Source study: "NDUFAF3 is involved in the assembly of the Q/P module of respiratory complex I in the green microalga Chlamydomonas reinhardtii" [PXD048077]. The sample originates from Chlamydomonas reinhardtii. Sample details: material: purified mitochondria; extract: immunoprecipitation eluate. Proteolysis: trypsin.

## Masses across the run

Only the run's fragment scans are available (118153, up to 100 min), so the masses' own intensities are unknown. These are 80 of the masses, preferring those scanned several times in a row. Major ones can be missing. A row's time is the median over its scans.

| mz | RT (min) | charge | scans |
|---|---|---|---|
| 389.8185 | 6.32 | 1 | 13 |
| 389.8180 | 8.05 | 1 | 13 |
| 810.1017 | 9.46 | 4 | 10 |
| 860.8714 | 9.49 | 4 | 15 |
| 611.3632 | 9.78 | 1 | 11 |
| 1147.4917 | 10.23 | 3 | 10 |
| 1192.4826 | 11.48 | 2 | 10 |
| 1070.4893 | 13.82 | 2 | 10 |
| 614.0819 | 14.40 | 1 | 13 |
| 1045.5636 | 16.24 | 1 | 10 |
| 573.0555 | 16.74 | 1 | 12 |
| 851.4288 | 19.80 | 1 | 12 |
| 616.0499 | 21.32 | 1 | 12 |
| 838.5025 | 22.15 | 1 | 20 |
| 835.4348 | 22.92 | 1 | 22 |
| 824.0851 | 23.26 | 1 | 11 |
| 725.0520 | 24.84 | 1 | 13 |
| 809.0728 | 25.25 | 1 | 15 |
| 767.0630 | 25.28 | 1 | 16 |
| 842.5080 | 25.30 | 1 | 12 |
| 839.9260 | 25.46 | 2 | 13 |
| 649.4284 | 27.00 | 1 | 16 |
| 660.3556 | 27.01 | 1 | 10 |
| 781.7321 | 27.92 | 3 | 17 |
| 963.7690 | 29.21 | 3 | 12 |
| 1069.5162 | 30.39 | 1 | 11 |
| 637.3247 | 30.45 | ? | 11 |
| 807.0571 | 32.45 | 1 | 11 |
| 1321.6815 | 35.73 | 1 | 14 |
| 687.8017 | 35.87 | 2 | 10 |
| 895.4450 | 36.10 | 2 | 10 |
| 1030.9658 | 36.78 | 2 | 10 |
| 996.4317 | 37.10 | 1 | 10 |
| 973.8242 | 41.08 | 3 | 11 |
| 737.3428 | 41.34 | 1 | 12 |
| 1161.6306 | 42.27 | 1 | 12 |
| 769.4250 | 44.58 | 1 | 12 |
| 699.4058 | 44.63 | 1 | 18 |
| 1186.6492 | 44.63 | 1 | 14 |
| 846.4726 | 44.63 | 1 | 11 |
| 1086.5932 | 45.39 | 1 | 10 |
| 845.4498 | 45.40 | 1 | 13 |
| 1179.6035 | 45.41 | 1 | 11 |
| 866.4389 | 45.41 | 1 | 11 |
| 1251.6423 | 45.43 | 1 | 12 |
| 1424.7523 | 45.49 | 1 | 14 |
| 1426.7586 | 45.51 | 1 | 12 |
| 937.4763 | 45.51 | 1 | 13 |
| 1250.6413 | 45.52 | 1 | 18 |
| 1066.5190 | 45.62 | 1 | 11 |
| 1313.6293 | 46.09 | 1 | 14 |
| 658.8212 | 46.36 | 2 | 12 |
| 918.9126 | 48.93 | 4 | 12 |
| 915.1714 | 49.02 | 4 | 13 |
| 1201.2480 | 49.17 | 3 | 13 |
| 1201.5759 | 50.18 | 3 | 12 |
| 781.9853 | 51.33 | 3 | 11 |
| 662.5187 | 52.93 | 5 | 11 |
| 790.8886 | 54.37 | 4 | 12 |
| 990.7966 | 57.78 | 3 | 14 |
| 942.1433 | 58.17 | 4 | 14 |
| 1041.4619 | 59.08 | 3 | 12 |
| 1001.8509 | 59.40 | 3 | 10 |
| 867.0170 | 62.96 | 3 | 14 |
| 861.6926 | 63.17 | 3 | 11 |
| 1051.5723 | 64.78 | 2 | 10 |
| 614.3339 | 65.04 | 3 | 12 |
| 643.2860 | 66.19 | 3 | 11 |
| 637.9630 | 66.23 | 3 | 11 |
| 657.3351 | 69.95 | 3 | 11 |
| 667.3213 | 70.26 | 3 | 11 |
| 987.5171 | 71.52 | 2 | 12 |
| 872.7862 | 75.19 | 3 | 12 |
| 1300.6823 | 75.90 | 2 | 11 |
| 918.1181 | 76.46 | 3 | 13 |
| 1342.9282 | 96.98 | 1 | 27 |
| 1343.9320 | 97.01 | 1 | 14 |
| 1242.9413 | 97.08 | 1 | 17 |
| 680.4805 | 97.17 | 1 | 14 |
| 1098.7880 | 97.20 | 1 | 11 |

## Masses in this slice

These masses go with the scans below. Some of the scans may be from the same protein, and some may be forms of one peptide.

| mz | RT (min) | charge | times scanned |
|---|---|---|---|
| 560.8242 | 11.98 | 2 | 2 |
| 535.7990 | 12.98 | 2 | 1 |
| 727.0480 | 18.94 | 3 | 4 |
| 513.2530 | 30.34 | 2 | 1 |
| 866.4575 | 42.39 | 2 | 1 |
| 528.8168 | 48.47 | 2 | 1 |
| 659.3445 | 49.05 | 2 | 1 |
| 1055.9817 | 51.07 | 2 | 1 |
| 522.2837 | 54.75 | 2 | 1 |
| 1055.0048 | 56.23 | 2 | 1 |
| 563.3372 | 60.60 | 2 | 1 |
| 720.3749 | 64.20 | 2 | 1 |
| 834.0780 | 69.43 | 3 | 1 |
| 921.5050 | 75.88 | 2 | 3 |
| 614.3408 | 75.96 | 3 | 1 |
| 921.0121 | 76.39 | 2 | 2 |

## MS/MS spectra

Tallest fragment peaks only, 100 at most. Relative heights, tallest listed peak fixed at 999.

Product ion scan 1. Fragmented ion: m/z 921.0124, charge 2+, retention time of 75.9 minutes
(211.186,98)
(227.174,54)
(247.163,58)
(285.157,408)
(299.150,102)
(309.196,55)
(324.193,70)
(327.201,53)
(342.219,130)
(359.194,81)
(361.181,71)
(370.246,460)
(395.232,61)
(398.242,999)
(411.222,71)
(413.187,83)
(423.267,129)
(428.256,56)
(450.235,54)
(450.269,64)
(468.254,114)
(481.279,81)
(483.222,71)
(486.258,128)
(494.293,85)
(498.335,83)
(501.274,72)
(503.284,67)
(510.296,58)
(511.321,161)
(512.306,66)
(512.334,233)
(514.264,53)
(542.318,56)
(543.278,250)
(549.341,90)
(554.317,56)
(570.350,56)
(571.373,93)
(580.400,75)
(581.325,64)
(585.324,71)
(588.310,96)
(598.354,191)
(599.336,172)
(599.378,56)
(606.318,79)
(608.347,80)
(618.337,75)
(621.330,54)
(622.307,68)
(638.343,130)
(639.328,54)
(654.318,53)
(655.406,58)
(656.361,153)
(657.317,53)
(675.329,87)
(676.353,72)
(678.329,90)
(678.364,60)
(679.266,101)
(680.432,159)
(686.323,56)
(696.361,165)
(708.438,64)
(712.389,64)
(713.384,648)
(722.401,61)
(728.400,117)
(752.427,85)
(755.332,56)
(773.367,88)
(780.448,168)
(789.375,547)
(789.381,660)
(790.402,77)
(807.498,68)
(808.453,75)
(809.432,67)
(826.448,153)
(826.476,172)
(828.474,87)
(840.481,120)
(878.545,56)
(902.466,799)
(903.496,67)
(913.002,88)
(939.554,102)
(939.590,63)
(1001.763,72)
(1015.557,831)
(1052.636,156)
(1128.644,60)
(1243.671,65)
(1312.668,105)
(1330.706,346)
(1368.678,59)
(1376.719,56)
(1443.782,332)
Likeliest peptide: AVNILSDILLNSNLDAR
Estimated probability: 99%
Ions assigned: b4 at 398.24; y9 at 1015.56; y8 at 902.47; y7 at 789.38; b7 at 713.38; a4 at 370.25; b3 at 285.16; y12 at 1330.71; y13 at 1443.78; b6 at 598.35; b8 at 826.48; b7-NH3 at 696.36; b5 at 511.32; b10 at 1052.64; y12-H2O at 1312.67; b9 at 939.55; y5 at 588.31; y6 at 675.33; b5-NH3 at 494.29; b8-H2O at 808.45; y3 at 361.18; b8-NH3 at 809.43; y11 at 1243.67; b6-NH3 at 581.33; y13²⁺ at 722.40; y10 at 1128.64; internal IL at 227.17; internal VNI at 327.20

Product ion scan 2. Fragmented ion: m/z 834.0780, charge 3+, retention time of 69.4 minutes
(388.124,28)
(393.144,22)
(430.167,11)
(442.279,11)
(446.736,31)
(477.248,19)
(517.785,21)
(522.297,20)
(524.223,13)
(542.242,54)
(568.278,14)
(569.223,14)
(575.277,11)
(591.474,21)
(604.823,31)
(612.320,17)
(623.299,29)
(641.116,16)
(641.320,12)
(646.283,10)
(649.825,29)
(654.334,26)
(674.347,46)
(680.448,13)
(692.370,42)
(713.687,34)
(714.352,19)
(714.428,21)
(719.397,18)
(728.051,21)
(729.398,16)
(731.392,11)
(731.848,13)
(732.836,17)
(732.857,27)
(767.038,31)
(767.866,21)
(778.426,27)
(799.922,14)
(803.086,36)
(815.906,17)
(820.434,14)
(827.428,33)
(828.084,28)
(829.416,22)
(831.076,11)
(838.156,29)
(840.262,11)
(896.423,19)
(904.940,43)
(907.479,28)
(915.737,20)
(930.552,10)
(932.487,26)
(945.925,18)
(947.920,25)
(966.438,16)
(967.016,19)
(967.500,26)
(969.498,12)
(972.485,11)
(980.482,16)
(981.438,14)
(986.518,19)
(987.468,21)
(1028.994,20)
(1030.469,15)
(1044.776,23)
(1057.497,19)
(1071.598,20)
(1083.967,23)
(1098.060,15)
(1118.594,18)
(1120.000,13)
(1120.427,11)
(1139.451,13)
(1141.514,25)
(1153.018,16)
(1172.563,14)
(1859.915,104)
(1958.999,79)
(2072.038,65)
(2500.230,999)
Likeliest peptide: (pyro)-QTSELVFDHLHATAFQYSPLGR
Estimated probability: 90%
Ions assigned: prec at 2500.23; y16 at 1859.92; y17 at 1959.00; y18 at 2072.04; b5 at 542.24; y12²⁺ at 674.35; b16²⁺ at 904.94; y6 at 692.37; b6-H2O at 623.30; prec-H2O³⁺ at 828.08; y8 at 967.50; b16-NH3²⁺ at 896.42; b10-H2O²⁺ at 568.28; y7 at 820.43; b13²⁺ at 731.85; b6 at 641.32; y4 at 442.28

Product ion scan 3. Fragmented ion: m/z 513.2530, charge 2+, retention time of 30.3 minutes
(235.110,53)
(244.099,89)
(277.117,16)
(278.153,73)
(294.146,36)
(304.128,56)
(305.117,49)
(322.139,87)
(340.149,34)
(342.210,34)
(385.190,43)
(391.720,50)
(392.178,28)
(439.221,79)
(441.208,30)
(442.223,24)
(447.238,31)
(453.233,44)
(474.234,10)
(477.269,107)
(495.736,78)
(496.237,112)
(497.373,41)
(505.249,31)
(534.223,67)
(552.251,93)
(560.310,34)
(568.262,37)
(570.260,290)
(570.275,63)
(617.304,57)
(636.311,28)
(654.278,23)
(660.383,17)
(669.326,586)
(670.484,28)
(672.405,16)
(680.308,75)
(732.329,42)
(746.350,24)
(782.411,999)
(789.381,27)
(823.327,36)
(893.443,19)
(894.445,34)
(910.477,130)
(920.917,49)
Likeliest peptide: DQLVEYMK
Estimated probability: 99%
Ions assigned: y6 at 782.41; y5 at 669.33; y4 at 570.26; y7 at 910.48; y4-H2O at 552.25; b4-NH3 at 439.22; y2 at 278.15; b5-NH3 at 568.26; b3-NH3 at 340.15; internal VEY at 392.18; y7-NH3 at 893.44; y4-NH3²⁺ at 277.12

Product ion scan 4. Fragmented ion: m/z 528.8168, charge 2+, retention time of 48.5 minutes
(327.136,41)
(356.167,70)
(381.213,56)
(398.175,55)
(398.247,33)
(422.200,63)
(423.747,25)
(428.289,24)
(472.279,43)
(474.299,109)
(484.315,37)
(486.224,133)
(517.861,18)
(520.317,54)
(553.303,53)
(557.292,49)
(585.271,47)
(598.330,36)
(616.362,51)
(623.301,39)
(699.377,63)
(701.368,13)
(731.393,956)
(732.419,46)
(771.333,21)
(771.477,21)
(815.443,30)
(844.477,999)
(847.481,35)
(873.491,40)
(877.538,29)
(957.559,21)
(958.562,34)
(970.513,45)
Likeliest peptide: VLIN(deam)AADLVK
Estimated probability: 99%
Ions assigned: y8 at 844.48; y7 at 731.39; y4 at 474.30; y6 at 616.36; y9 at 957.56

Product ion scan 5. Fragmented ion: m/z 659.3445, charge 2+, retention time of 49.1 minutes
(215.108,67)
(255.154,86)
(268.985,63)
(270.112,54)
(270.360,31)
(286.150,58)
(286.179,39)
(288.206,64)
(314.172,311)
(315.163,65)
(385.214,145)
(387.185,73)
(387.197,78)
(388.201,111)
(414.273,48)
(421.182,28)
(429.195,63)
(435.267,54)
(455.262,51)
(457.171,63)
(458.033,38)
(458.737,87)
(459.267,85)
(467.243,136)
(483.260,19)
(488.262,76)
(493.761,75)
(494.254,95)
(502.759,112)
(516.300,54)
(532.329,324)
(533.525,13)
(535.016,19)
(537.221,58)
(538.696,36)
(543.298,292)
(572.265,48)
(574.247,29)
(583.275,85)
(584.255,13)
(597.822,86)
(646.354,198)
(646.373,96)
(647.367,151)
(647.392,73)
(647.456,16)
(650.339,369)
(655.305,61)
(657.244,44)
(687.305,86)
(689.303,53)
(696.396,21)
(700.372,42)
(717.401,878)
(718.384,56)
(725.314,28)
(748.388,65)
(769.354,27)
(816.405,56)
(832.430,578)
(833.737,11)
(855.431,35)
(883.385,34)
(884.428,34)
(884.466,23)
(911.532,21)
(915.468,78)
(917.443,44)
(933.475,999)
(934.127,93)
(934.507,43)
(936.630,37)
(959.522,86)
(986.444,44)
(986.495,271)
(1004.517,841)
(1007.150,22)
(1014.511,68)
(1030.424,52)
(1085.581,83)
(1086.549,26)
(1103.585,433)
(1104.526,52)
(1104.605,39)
Likeliest peptide: DVVATDANPFLR
Estimated probability: 99%
Ions assigned: y8 at 933.48; y6 at 717.40; y9 at 1004.52; y7 at 832.43; y10 at 1103.59; prec-H2O²⁺ at 650.34; y4 at 532.33; b3 at 314.17; y10-H2O²⁺ at 543.30; y9-H2O at 986.50; b4 at 385.21; y8²⁺ at 467.24; y9²⁺ at 502.76; y5 at 646.37; y9-NH3²⁺ at 494.25; y8-NH3²⁺ at 458.74; b6-H2O at 583.28; y10-H2O at 1085.58; y8-H2O at 915.47; y9-H2O²⁺ at 493.76; internal VATD at 387.19; y2 at 288.21; y3 at 435.27; y6-NH3 at 700.37; a3 at 286.18; y10-NH3 at 1086.55

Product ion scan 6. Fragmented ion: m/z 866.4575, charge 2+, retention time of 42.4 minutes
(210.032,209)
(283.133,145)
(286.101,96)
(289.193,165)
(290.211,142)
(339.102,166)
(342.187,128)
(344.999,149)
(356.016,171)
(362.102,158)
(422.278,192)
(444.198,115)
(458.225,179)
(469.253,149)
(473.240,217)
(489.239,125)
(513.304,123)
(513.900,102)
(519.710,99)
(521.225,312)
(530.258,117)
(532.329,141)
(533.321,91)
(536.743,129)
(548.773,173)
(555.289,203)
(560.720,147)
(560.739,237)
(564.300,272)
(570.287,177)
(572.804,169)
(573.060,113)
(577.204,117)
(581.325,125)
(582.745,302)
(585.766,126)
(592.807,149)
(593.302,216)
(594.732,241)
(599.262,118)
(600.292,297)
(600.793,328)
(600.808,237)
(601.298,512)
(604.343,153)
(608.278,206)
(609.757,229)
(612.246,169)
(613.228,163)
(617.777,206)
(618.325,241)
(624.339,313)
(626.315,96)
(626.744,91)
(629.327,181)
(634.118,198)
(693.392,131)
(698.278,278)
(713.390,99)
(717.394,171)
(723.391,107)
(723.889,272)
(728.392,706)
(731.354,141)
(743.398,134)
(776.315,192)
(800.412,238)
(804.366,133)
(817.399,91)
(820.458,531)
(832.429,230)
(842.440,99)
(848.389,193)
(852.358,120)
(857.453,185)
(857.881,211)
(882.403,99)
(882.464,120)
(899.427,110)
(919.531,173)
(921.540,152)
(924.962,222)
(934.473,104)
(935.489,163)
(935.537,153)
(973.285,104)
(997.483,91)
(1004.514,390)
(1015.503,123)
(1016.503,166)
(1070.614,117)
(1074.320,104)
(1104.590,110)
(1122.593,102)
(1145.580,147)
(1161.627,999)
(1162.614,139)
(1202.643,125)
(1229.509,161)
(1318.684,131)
Against scan 5, the neutral mass is about 414.23 Da heavier. Recurring here: that scan's y4, y6, y7 and y9. Shifted by that mass: scan 5's b3 to 728.39 (b8 here).
Likeliest peptide: GSAAKDVVATDANPFLR
Estimated probability: 75%
Ions assigned: b8 at 728.39; y9 at 1004.51; b13²⁺ at 600.79; y7 at 832.43; prec-H2O²⁺ at 857.45; b7 at 629.33; y6 at 717.39; y4 at 532.33; y11 at 1202.64; b11 at 1015.50; b10-H2O at 882.46; b6 at 530.26; y13²⁺ at 723.39; b11-H2O at 997.48

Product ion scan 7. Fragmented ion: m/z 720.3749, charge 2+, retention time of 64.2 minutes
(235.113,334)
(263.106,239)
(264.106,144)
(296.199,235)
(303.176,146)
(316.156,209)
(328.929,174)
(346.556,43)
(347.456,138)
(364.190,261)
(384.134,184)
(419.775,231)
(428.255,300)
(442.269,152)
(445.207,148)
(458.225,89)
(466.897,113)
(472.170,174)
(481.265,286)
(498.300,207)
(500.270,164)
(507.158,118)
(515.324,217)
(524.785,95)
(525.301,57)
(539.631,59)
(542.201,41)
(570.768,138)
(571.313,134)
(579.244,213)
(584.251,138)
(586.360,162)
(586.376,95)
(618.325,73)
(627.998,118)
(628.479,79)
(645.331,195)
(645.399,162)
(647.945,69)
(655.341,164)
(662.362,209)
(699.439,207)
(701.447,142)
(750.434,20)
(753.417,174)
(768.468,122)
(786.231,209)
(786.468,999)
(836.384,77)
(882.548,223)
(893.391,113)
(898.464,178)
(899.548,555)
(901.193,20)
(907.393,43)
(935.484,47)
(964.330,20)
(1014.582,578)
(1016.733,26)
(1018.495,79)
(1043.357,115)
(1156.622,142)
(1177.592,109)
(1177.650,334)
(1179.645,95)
Likeliest peptide: DFYDISIAVATPK
Estimated probability: 99%
Ions assigned: y8 at 786.47; y10 at 1014.58; y9 at 899.55; y11 at 1177.65; b2 at 263.11; y5 at 515.32; y5-NH3 at 498.30; y7 at 699.44; y6 at 586.36; y8-H2O at 768.47; b7-H2O at 836.38

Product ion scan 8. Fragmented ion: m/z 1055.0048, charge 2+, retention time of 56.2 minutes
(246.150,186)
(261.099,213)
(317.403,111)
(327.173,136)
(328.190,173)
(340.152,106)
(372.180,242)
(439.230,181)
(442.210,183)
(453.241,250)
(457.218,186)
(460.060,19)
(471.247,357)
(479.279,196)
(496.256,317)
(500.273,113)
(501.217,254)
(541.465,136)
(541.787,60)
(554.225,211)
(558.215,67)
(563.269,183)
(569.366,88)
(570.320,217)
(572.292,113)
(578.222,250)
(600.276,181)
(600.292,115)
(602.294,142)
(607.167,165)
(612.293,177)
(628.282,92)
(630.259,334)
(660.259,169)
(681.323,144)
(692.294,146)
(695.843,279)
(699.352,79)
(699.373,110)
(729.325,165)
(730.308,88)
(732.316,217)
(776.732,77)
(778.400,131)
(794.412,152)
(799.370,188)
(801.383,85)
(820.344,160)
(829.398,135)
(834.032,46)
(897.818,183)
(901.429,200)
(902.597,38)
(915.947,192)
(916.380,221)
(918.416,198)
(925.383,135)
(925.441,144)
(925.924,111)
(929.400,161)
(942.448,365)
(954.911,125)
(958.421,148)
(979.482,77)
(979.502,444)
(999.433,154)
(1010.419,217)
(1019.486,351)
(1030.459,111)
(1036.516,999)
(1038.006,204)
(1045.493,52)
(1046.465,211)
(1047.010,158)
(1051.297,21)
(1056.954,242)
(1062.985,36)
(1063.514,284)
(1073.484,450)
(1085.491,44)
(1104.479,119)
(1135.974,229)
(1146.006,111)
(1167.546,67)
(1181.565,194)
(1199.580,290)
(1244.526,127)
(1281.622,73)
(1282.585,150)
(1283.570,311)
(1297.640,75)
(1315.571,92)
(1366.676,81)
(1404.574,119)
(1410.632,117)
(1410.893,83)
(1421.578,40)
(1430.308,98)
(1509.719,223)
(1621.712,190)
Likeliest peptide: ELEVEVENMGGQLNAYTGR
Estimated probability: 99%
Ions assigned: y10 at 1036.52; b9 at 1073.48; y9 at 979.50; b8 at 942.45; b4 at 471.25; y10-NH3 at 1019.49; y4 at 496.26; b4-H2O at 453.24; b3 at 372.18; y14 at 1509.72; y15-NH3 at 1621.71; internal VEV at 328.19; y7 at 794.41; y6 at 681.32; y17-NH3²⁺ at 925.44; y13 at 1410.63; b5 at 600.29; a5 at 572.29; b12 at 1315.57; b6 at 699.35; y12 at 1281.62; y11 at 1167.55; a9 at 1045.49

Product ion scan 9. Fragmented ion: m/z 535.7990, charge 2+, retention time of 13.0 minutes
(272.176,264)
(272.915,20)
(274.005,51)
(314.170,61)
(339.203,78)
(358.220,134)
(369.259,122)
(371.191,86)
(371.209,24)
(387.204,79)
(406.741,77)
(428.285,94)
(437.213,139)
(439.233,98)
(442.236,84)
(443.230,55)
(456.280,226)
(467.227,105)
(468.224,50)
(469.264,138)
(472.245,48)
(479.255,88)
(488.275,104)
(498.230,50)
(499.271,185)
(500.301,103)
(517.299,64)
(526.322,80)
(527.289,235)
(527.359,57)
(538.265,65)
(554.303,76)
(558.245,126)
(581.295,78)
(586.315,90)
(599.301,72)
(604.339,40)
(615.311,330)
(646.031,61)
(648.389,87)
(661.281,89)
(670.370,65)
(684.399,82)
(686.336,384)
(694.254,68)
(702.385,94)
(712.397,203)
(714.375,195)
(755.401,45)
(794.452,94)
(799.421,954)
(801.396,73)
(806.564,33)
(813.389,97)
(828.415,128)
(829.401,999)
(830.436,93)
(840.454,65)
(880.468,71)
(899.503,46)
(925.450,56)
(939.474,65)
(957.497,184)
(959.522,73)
Likeliest peptide: IKDVVEDPR
Estimated probability: 99%
Ions assigned: y7 at 829.40; b7 at 799.42; y5 at 615.31; y2 at 272.18; prec-NH3²⁺ at 527.29; b4 at 456.28; y6 at 714.38; y8 at 957.50; a4 at 428.29; y8²⁺ at 479.26; b6 at 684.40; y3 at 387.20; b3-H2O at 339.20; y8-H2O at 939.47; internal DVV at 314.17; y4-H2O at 498.23

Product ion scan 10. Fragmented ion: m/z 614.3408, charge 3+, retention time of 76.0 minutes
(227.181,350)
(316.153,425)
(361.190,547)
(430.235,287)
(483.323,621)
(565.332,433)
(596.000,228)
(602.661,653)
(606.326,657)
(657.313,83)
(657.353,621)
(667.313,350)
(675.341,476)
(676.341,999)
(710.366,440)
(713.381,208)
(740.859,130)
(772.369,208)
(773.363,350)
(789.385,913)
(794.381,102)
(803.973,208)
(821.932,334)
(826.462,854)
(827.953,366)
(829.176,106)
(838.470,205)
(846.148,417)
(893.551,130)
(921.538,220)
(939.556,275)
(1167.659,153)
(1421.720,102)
The same neutral mass as scan 1, at another charge and at about the same time. Shared peaks include that scan's b7, b8, b9, y3, y6 and y7.
Likeliest peptide: AVNILSDILLNSNLDAR
Estimated probability: 90%
Ions assigned: y7 at 789.39; b8 at 826.46; y3 at 361.19; y6 at 675.34; b9 at 939.56; b9-H2O at 921.54; b7 at 713.38; y7-NH3 at 772.37

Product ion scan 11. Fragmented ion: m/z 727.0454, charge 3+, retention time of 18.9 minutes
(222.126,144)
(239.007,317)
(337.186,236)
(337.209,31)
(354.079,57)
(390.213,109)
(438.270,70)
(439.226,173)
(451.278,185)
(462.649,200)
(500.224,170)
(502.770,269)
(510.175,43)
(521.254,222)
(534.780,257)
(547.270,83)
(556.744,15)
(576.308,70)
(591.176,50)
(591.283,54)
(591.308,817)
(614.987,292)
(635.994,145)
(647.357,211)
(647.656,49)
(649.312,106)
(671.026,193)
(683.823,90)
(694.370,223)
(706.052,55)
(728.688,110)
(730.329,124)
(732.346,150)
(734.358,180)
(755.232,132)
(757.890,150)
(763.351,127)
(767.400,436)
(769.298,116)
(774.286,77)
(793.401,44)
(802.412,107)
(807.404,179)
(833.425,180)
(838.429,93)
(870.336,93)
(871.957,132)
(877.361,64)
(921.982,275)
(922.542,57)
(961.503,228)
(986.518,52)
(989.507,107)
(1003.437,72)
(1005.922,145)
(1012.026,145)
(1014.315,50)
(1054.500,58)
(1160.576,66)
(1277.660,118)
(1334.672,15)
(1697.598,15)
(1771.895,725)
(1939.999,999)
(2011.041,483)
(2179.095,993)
Likeliest peptide: APAPAPAAPTGPSSPTPGPRPER
Estimated probability: 90%
Ions assigned: y20 at 1940.00; y18 at 1771.90; y21 at 2011.04; y19²⁺ at 921.98; b4 at 337.19; y20-H2O²⁺ at 961.50; y6-NH3 at 694.37; b8 at 647.36; y15-H2O²⁺ at 757.89; b3-H2O at 222.13; y12 at 1277.66; b5-H2O at 390.21; y16²⁺ at 802.41; y9-NH3 at 989.51; b7 at 576.31; y16-H2O²⁺ at 793.40; y13 at 1334.67

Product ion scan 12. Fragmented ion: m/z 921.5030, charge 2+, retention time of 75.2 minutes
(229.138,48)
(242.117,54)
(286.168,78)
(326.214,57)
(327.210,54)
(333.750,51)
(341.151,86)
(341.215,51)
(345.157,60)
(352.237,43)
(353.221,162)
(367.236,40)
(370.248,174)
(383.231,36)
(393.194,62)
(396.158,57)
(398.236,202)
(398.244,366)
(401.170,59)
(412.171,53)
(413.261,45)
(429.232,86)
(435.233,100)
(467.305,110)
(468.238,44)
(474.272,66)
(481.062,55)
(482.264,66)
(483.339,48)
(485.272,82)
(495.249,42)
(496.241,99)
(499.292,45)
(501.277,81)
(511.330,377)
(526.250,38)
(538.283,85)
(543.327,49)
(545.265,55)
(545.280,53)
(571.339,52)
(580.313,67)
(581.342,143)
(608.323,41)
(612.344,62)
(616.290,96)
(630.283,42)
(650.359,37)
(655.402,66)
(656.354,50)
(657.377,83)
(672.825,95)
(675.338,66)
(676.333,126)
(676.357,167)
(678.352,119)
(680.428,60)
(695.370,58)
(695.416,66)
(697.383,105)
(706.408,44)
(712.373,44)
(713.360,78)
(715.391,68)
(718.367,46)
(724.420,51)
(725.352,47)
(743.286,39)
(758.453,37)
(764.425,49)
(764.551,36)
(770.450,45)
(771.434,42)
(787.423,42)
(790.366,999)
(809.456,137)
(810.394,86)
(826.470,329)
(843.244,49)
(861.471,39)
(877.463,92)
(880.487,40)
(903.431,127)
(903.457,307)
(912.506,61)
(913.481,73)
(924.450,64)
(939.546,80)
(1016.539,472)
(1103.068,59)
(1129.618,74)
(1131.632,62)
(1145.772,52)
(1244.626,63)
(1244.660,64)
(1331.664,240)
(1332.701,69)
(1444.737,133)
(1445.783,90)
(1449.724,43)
Relative to scan 1, the neutral mass is about 0.98 Da heavier. Recurring here: that scan's b4, b5, b8 and b9. Moved by the same mass: that scan's y7 to 790.37, y8 to 903.46, y9 to 1016.54, y10 to 1129.62, y11 to 1244.66.
Likeliest peptide: AVNILSDILLNSN(deam)LDAR
Estimated probability: 50%
Other candidates: AVNILSDILLN(deam)SNLDAR (45%)
Ions assigned (best match): y7 at 790.37; y9 at 1016.54; b5 at 511.33; b8 at 826.47; y8 at 903.46; y12 at 1331.66; b4 at 398.24; a4 at 370.25; b8-NH3 at 809.46; y13 at 1444.74; y6 at 676.33; y16-NH3²⁺ at 877.46; internal ILSD at 429.23; b9 at 939.55; y10 at 1129.62; y4 at 474.27; y11 at 1244.66; prec-H2O²⁺ at 912.51; b7-H2O at 695.37

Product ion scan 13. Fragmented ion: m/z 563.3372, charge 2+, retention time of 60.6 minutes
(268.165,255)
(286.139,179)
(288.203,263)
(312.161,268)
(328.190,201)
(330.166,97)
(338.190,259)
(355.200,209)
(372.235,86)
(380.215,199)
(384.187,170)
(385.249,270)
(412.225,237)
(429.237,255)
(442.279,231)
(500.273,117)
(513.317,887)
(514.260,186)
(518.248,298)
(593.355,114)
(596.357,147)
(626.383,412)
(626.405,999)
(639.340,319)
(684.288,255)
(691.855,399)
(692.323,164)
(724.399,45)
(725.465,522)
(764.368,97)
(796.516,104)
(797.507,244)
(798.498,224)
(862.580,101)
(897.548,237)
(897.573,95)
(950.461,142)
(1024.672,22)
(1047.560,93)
Likeliest peptide: DLTAVLAPGLR
Estimated probability: 99%
Ions assigned: y6 at 626.41; y5 at 513.32; y7 at 725.47; internal LTAV at 385.25; b3-H2O at 312.16; y2 at 288.20; internal PGL at 268.17; y9 at 897.55; y4 at 442.28; b5 at 500.27; y8 at 796.52; b3 at 330.17

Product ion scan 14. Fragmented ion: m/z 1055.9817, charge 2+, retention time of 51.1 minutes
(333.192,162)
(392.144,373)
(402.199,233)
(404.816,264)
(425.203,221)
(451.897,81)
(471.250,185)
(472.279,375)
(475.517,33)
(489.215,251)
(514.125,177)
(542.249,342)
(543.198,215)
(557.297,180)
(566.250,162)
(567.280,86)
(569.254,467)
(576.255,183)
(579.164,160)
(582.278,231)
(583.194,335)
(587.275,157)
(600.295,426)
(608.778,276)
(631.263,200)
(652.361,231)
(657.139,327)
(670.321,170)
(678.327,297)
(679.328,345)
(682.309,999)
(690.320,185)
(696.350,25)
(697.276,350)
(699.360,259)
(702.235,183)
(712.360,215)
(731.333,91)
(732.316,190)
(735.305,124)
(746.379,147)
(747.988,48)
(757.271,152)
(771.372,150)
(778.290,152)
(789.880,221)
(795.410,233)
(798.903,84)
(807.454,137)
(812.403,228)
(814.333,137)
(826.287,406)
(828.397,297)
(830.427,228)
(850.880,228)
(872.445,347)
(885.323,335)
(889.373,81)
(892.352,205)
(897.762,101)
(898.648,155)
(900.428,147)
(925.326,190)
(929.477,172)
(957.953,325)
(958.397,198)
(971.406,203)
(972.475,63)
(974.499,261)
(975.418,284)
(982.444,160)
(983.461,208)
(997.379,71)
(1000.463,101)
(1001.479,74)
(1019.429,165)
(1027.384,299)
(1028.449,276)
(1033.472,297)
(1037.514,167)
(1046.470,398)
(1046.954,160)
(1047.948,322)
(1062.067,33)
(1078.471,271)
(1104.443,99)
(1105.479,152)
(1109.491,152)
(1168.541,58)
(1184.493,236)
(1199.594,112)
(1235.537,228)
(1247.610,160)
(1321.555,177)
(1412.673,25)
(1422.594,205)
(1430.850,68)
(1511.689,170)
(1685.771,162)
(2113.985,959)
Relative to scan 8, the neutral mass is about 1.95 Da heavier. Recurring here: that scan's b4, b5 and b6. Moved by the same mass: that scan's y14 to 1511.69.
Likeliest peptide: ELEVEVEN(deam)MGGQLN(deam)AYTGR
Estimated probability: 95%
Ions assigned: y6 at 682.31; b5 at 600.30; b7 at 828.40; b6 at 699.36; y7 at 795.41; b5-H2O at 582.28; b4 at 471.25; y11-NH3²⁺ at 576.26; y14 at 1511.69; y10 at 1037.51; y3 at 333.19; y18-H2O²⁺ at 982.44; y5 at 567.28; y11 at 1168.54

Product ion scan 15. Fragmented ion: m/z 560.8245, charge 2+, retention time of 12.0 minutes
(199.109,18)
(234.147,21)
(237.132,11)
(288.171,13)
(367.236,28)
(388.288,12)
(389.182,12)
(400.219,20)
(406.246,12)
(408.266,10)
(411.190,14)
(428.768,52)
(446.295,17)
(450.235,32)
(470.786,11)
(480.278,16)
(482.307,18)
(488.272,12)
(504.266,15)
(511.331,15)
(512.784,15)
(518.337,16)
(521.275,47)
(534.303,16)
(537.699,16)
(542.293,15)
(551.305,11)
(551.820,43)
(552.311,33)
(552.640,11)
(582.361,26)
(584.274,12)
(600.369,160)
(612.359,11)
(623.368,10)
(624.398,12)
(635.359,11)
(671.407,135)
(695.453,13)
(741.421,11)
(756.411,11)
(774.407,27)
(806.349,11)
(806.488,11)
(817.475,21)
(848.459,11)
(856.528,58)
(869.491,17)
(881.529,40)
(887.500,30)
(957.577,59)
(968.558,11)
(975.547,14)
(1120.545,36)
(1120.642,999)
Likeliest peptide: YTGKAPGVISK
Estimated probability: 99%
Ions assigned: prec at 1120.64; y6 at 600.37; y7 at 671.41; y10 at 957.58; y9 at 856.53; y9²⁺ at 428.77; b5 at 521.28; prec-H2O²⁺ at 551.82; prec-NH3²⁺ at 552.31; b4 at 450.24; b9 at 887.50; internal PGVI at 367.24; b8 at 774.41; y6-H2O at 582.36; y2 at 234.15; b9-H2O at 869.49; y4 at 446.30; b8-H2O at 756.41; y10-NH3²⁺ at 470.79

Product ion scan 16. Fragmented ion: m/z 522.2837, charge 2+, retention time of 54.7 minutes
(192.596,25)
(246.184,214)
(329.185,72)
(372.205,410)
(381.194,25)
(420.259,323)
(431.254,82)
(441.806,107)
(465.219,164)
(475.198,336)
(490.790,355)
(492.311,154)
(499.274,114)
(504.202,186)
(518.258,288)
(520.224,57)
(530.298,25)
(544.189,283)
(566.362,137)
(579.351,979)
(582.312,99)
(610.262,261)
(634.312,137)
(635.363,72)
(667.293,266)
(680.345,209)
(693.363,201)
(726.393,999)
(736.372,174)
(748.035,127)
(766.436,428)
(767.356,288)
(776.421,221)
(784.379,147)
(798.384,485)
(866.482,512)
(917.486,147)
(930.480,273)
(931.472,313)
Likeliest peptide: LGFM(ox)SVFVK
Estimated probability: 99%
Ions assigned: y6 at 726.39; y5 at 579.35; y8-CH4SO at 866.48; b7 at 798.38; y8 at 930.48; y2 at 246.18; b4 at 465.22; y4 at 492.31

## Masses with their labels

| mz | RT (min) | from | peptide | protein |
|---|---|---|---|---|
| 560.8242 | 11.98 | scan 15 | YTGKAPGVISK | dihydrolipoyllysine-residue succinyltransferase (A8ITS8) |
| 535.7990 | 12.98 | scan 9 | IKDVVEDPR | dihydrolipoyllysine-residue succinyltransferase (A8ITS8) |
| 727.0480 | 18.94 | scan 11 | APAPAPAAPTGPSSPTPGPRPER | dihydrolipoyllysine-residue succinyltransferase (A8ITS8) |
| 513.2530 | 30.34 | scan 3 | DQLVEYMK | mitochondrial processing peptidase (A8J5P7) |
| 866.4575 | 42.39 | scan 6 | GSAAKDVVATDANPFLR (uncertain) | mitochondrial processing peptidase (A8J5P7), if the peptide is right |
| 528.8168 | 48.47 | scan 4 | VLIN(deam)AADLVK | dihydrolipoyllysine-residue succinyltransferase (A8ITS8) |
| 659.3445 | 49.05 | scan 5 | DVVATDANPFLR | mitochondrial processing peptidase (A8J5P7) |
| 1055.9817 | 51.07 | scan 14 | ELEVEVEN(deam)MGGQLN(deam)AYTGR | mitochondrial processing peptidase (A8J5P7) |
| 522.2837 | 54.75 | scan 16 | LGFM(ox)SVFVK | dihydrolipoyllysine-residue succinyltransferase (A8ITS8) |
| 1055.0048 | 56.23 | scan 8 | ELEVEVENMGGQLNAYTGR | mitochondrial processing peptidase (A8J5P7) |
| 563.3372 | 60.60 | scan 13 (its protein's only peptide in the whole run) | DLTAVLAPGLR | Uncharacterized protein (A0A2K3DJM7) (rests on one peptide) |
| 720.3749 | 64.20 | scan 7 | DFYDISIAVATPK | dihydrolipoyllysine-residue succinyltransferase (A8ITS8) |
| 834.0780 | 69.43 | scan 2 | (pyro)-QTSELVFDHLHATAFQYSPLGR | mitochondrial processing peptidase (A8J5P7) |
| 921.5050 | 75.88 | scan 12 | AVNILSDILLNSN(deam)LDAR (site uncertain) | mitochondrial processing peptidase (A8J5P7) |
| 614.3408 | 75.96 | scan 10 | AVNILSDILLNSNLDAR | mitochondrial processing peptidase (A8J5P7) |
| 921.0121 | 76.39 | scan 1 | AVNILSDILLNSNLDAR | mitochondrial processing peptidase (A8J5P7) |

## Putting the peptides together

- Scans 1, 2, 3, 5, 8, 10, 12 and 14: 5 peptides of mitochondrial processing peptidase (CHLRE_12g523850v5, A8J5P7). These scans cover residues 27-38, 120-138, 155-171, 190-211 and 226-233 of its 495 residues. Scan 6 may belong here too.
- Scans 4, 7, 9, 11, 15 and 16: 6 peptides of dihydrolipoyllysine-residue succinyltransferase (CHLRE_07g343700v5, A8ITS8). These scans cover residues 131-151, 200-222, 277-285, 310-322 and 436-444 of its 450 residues.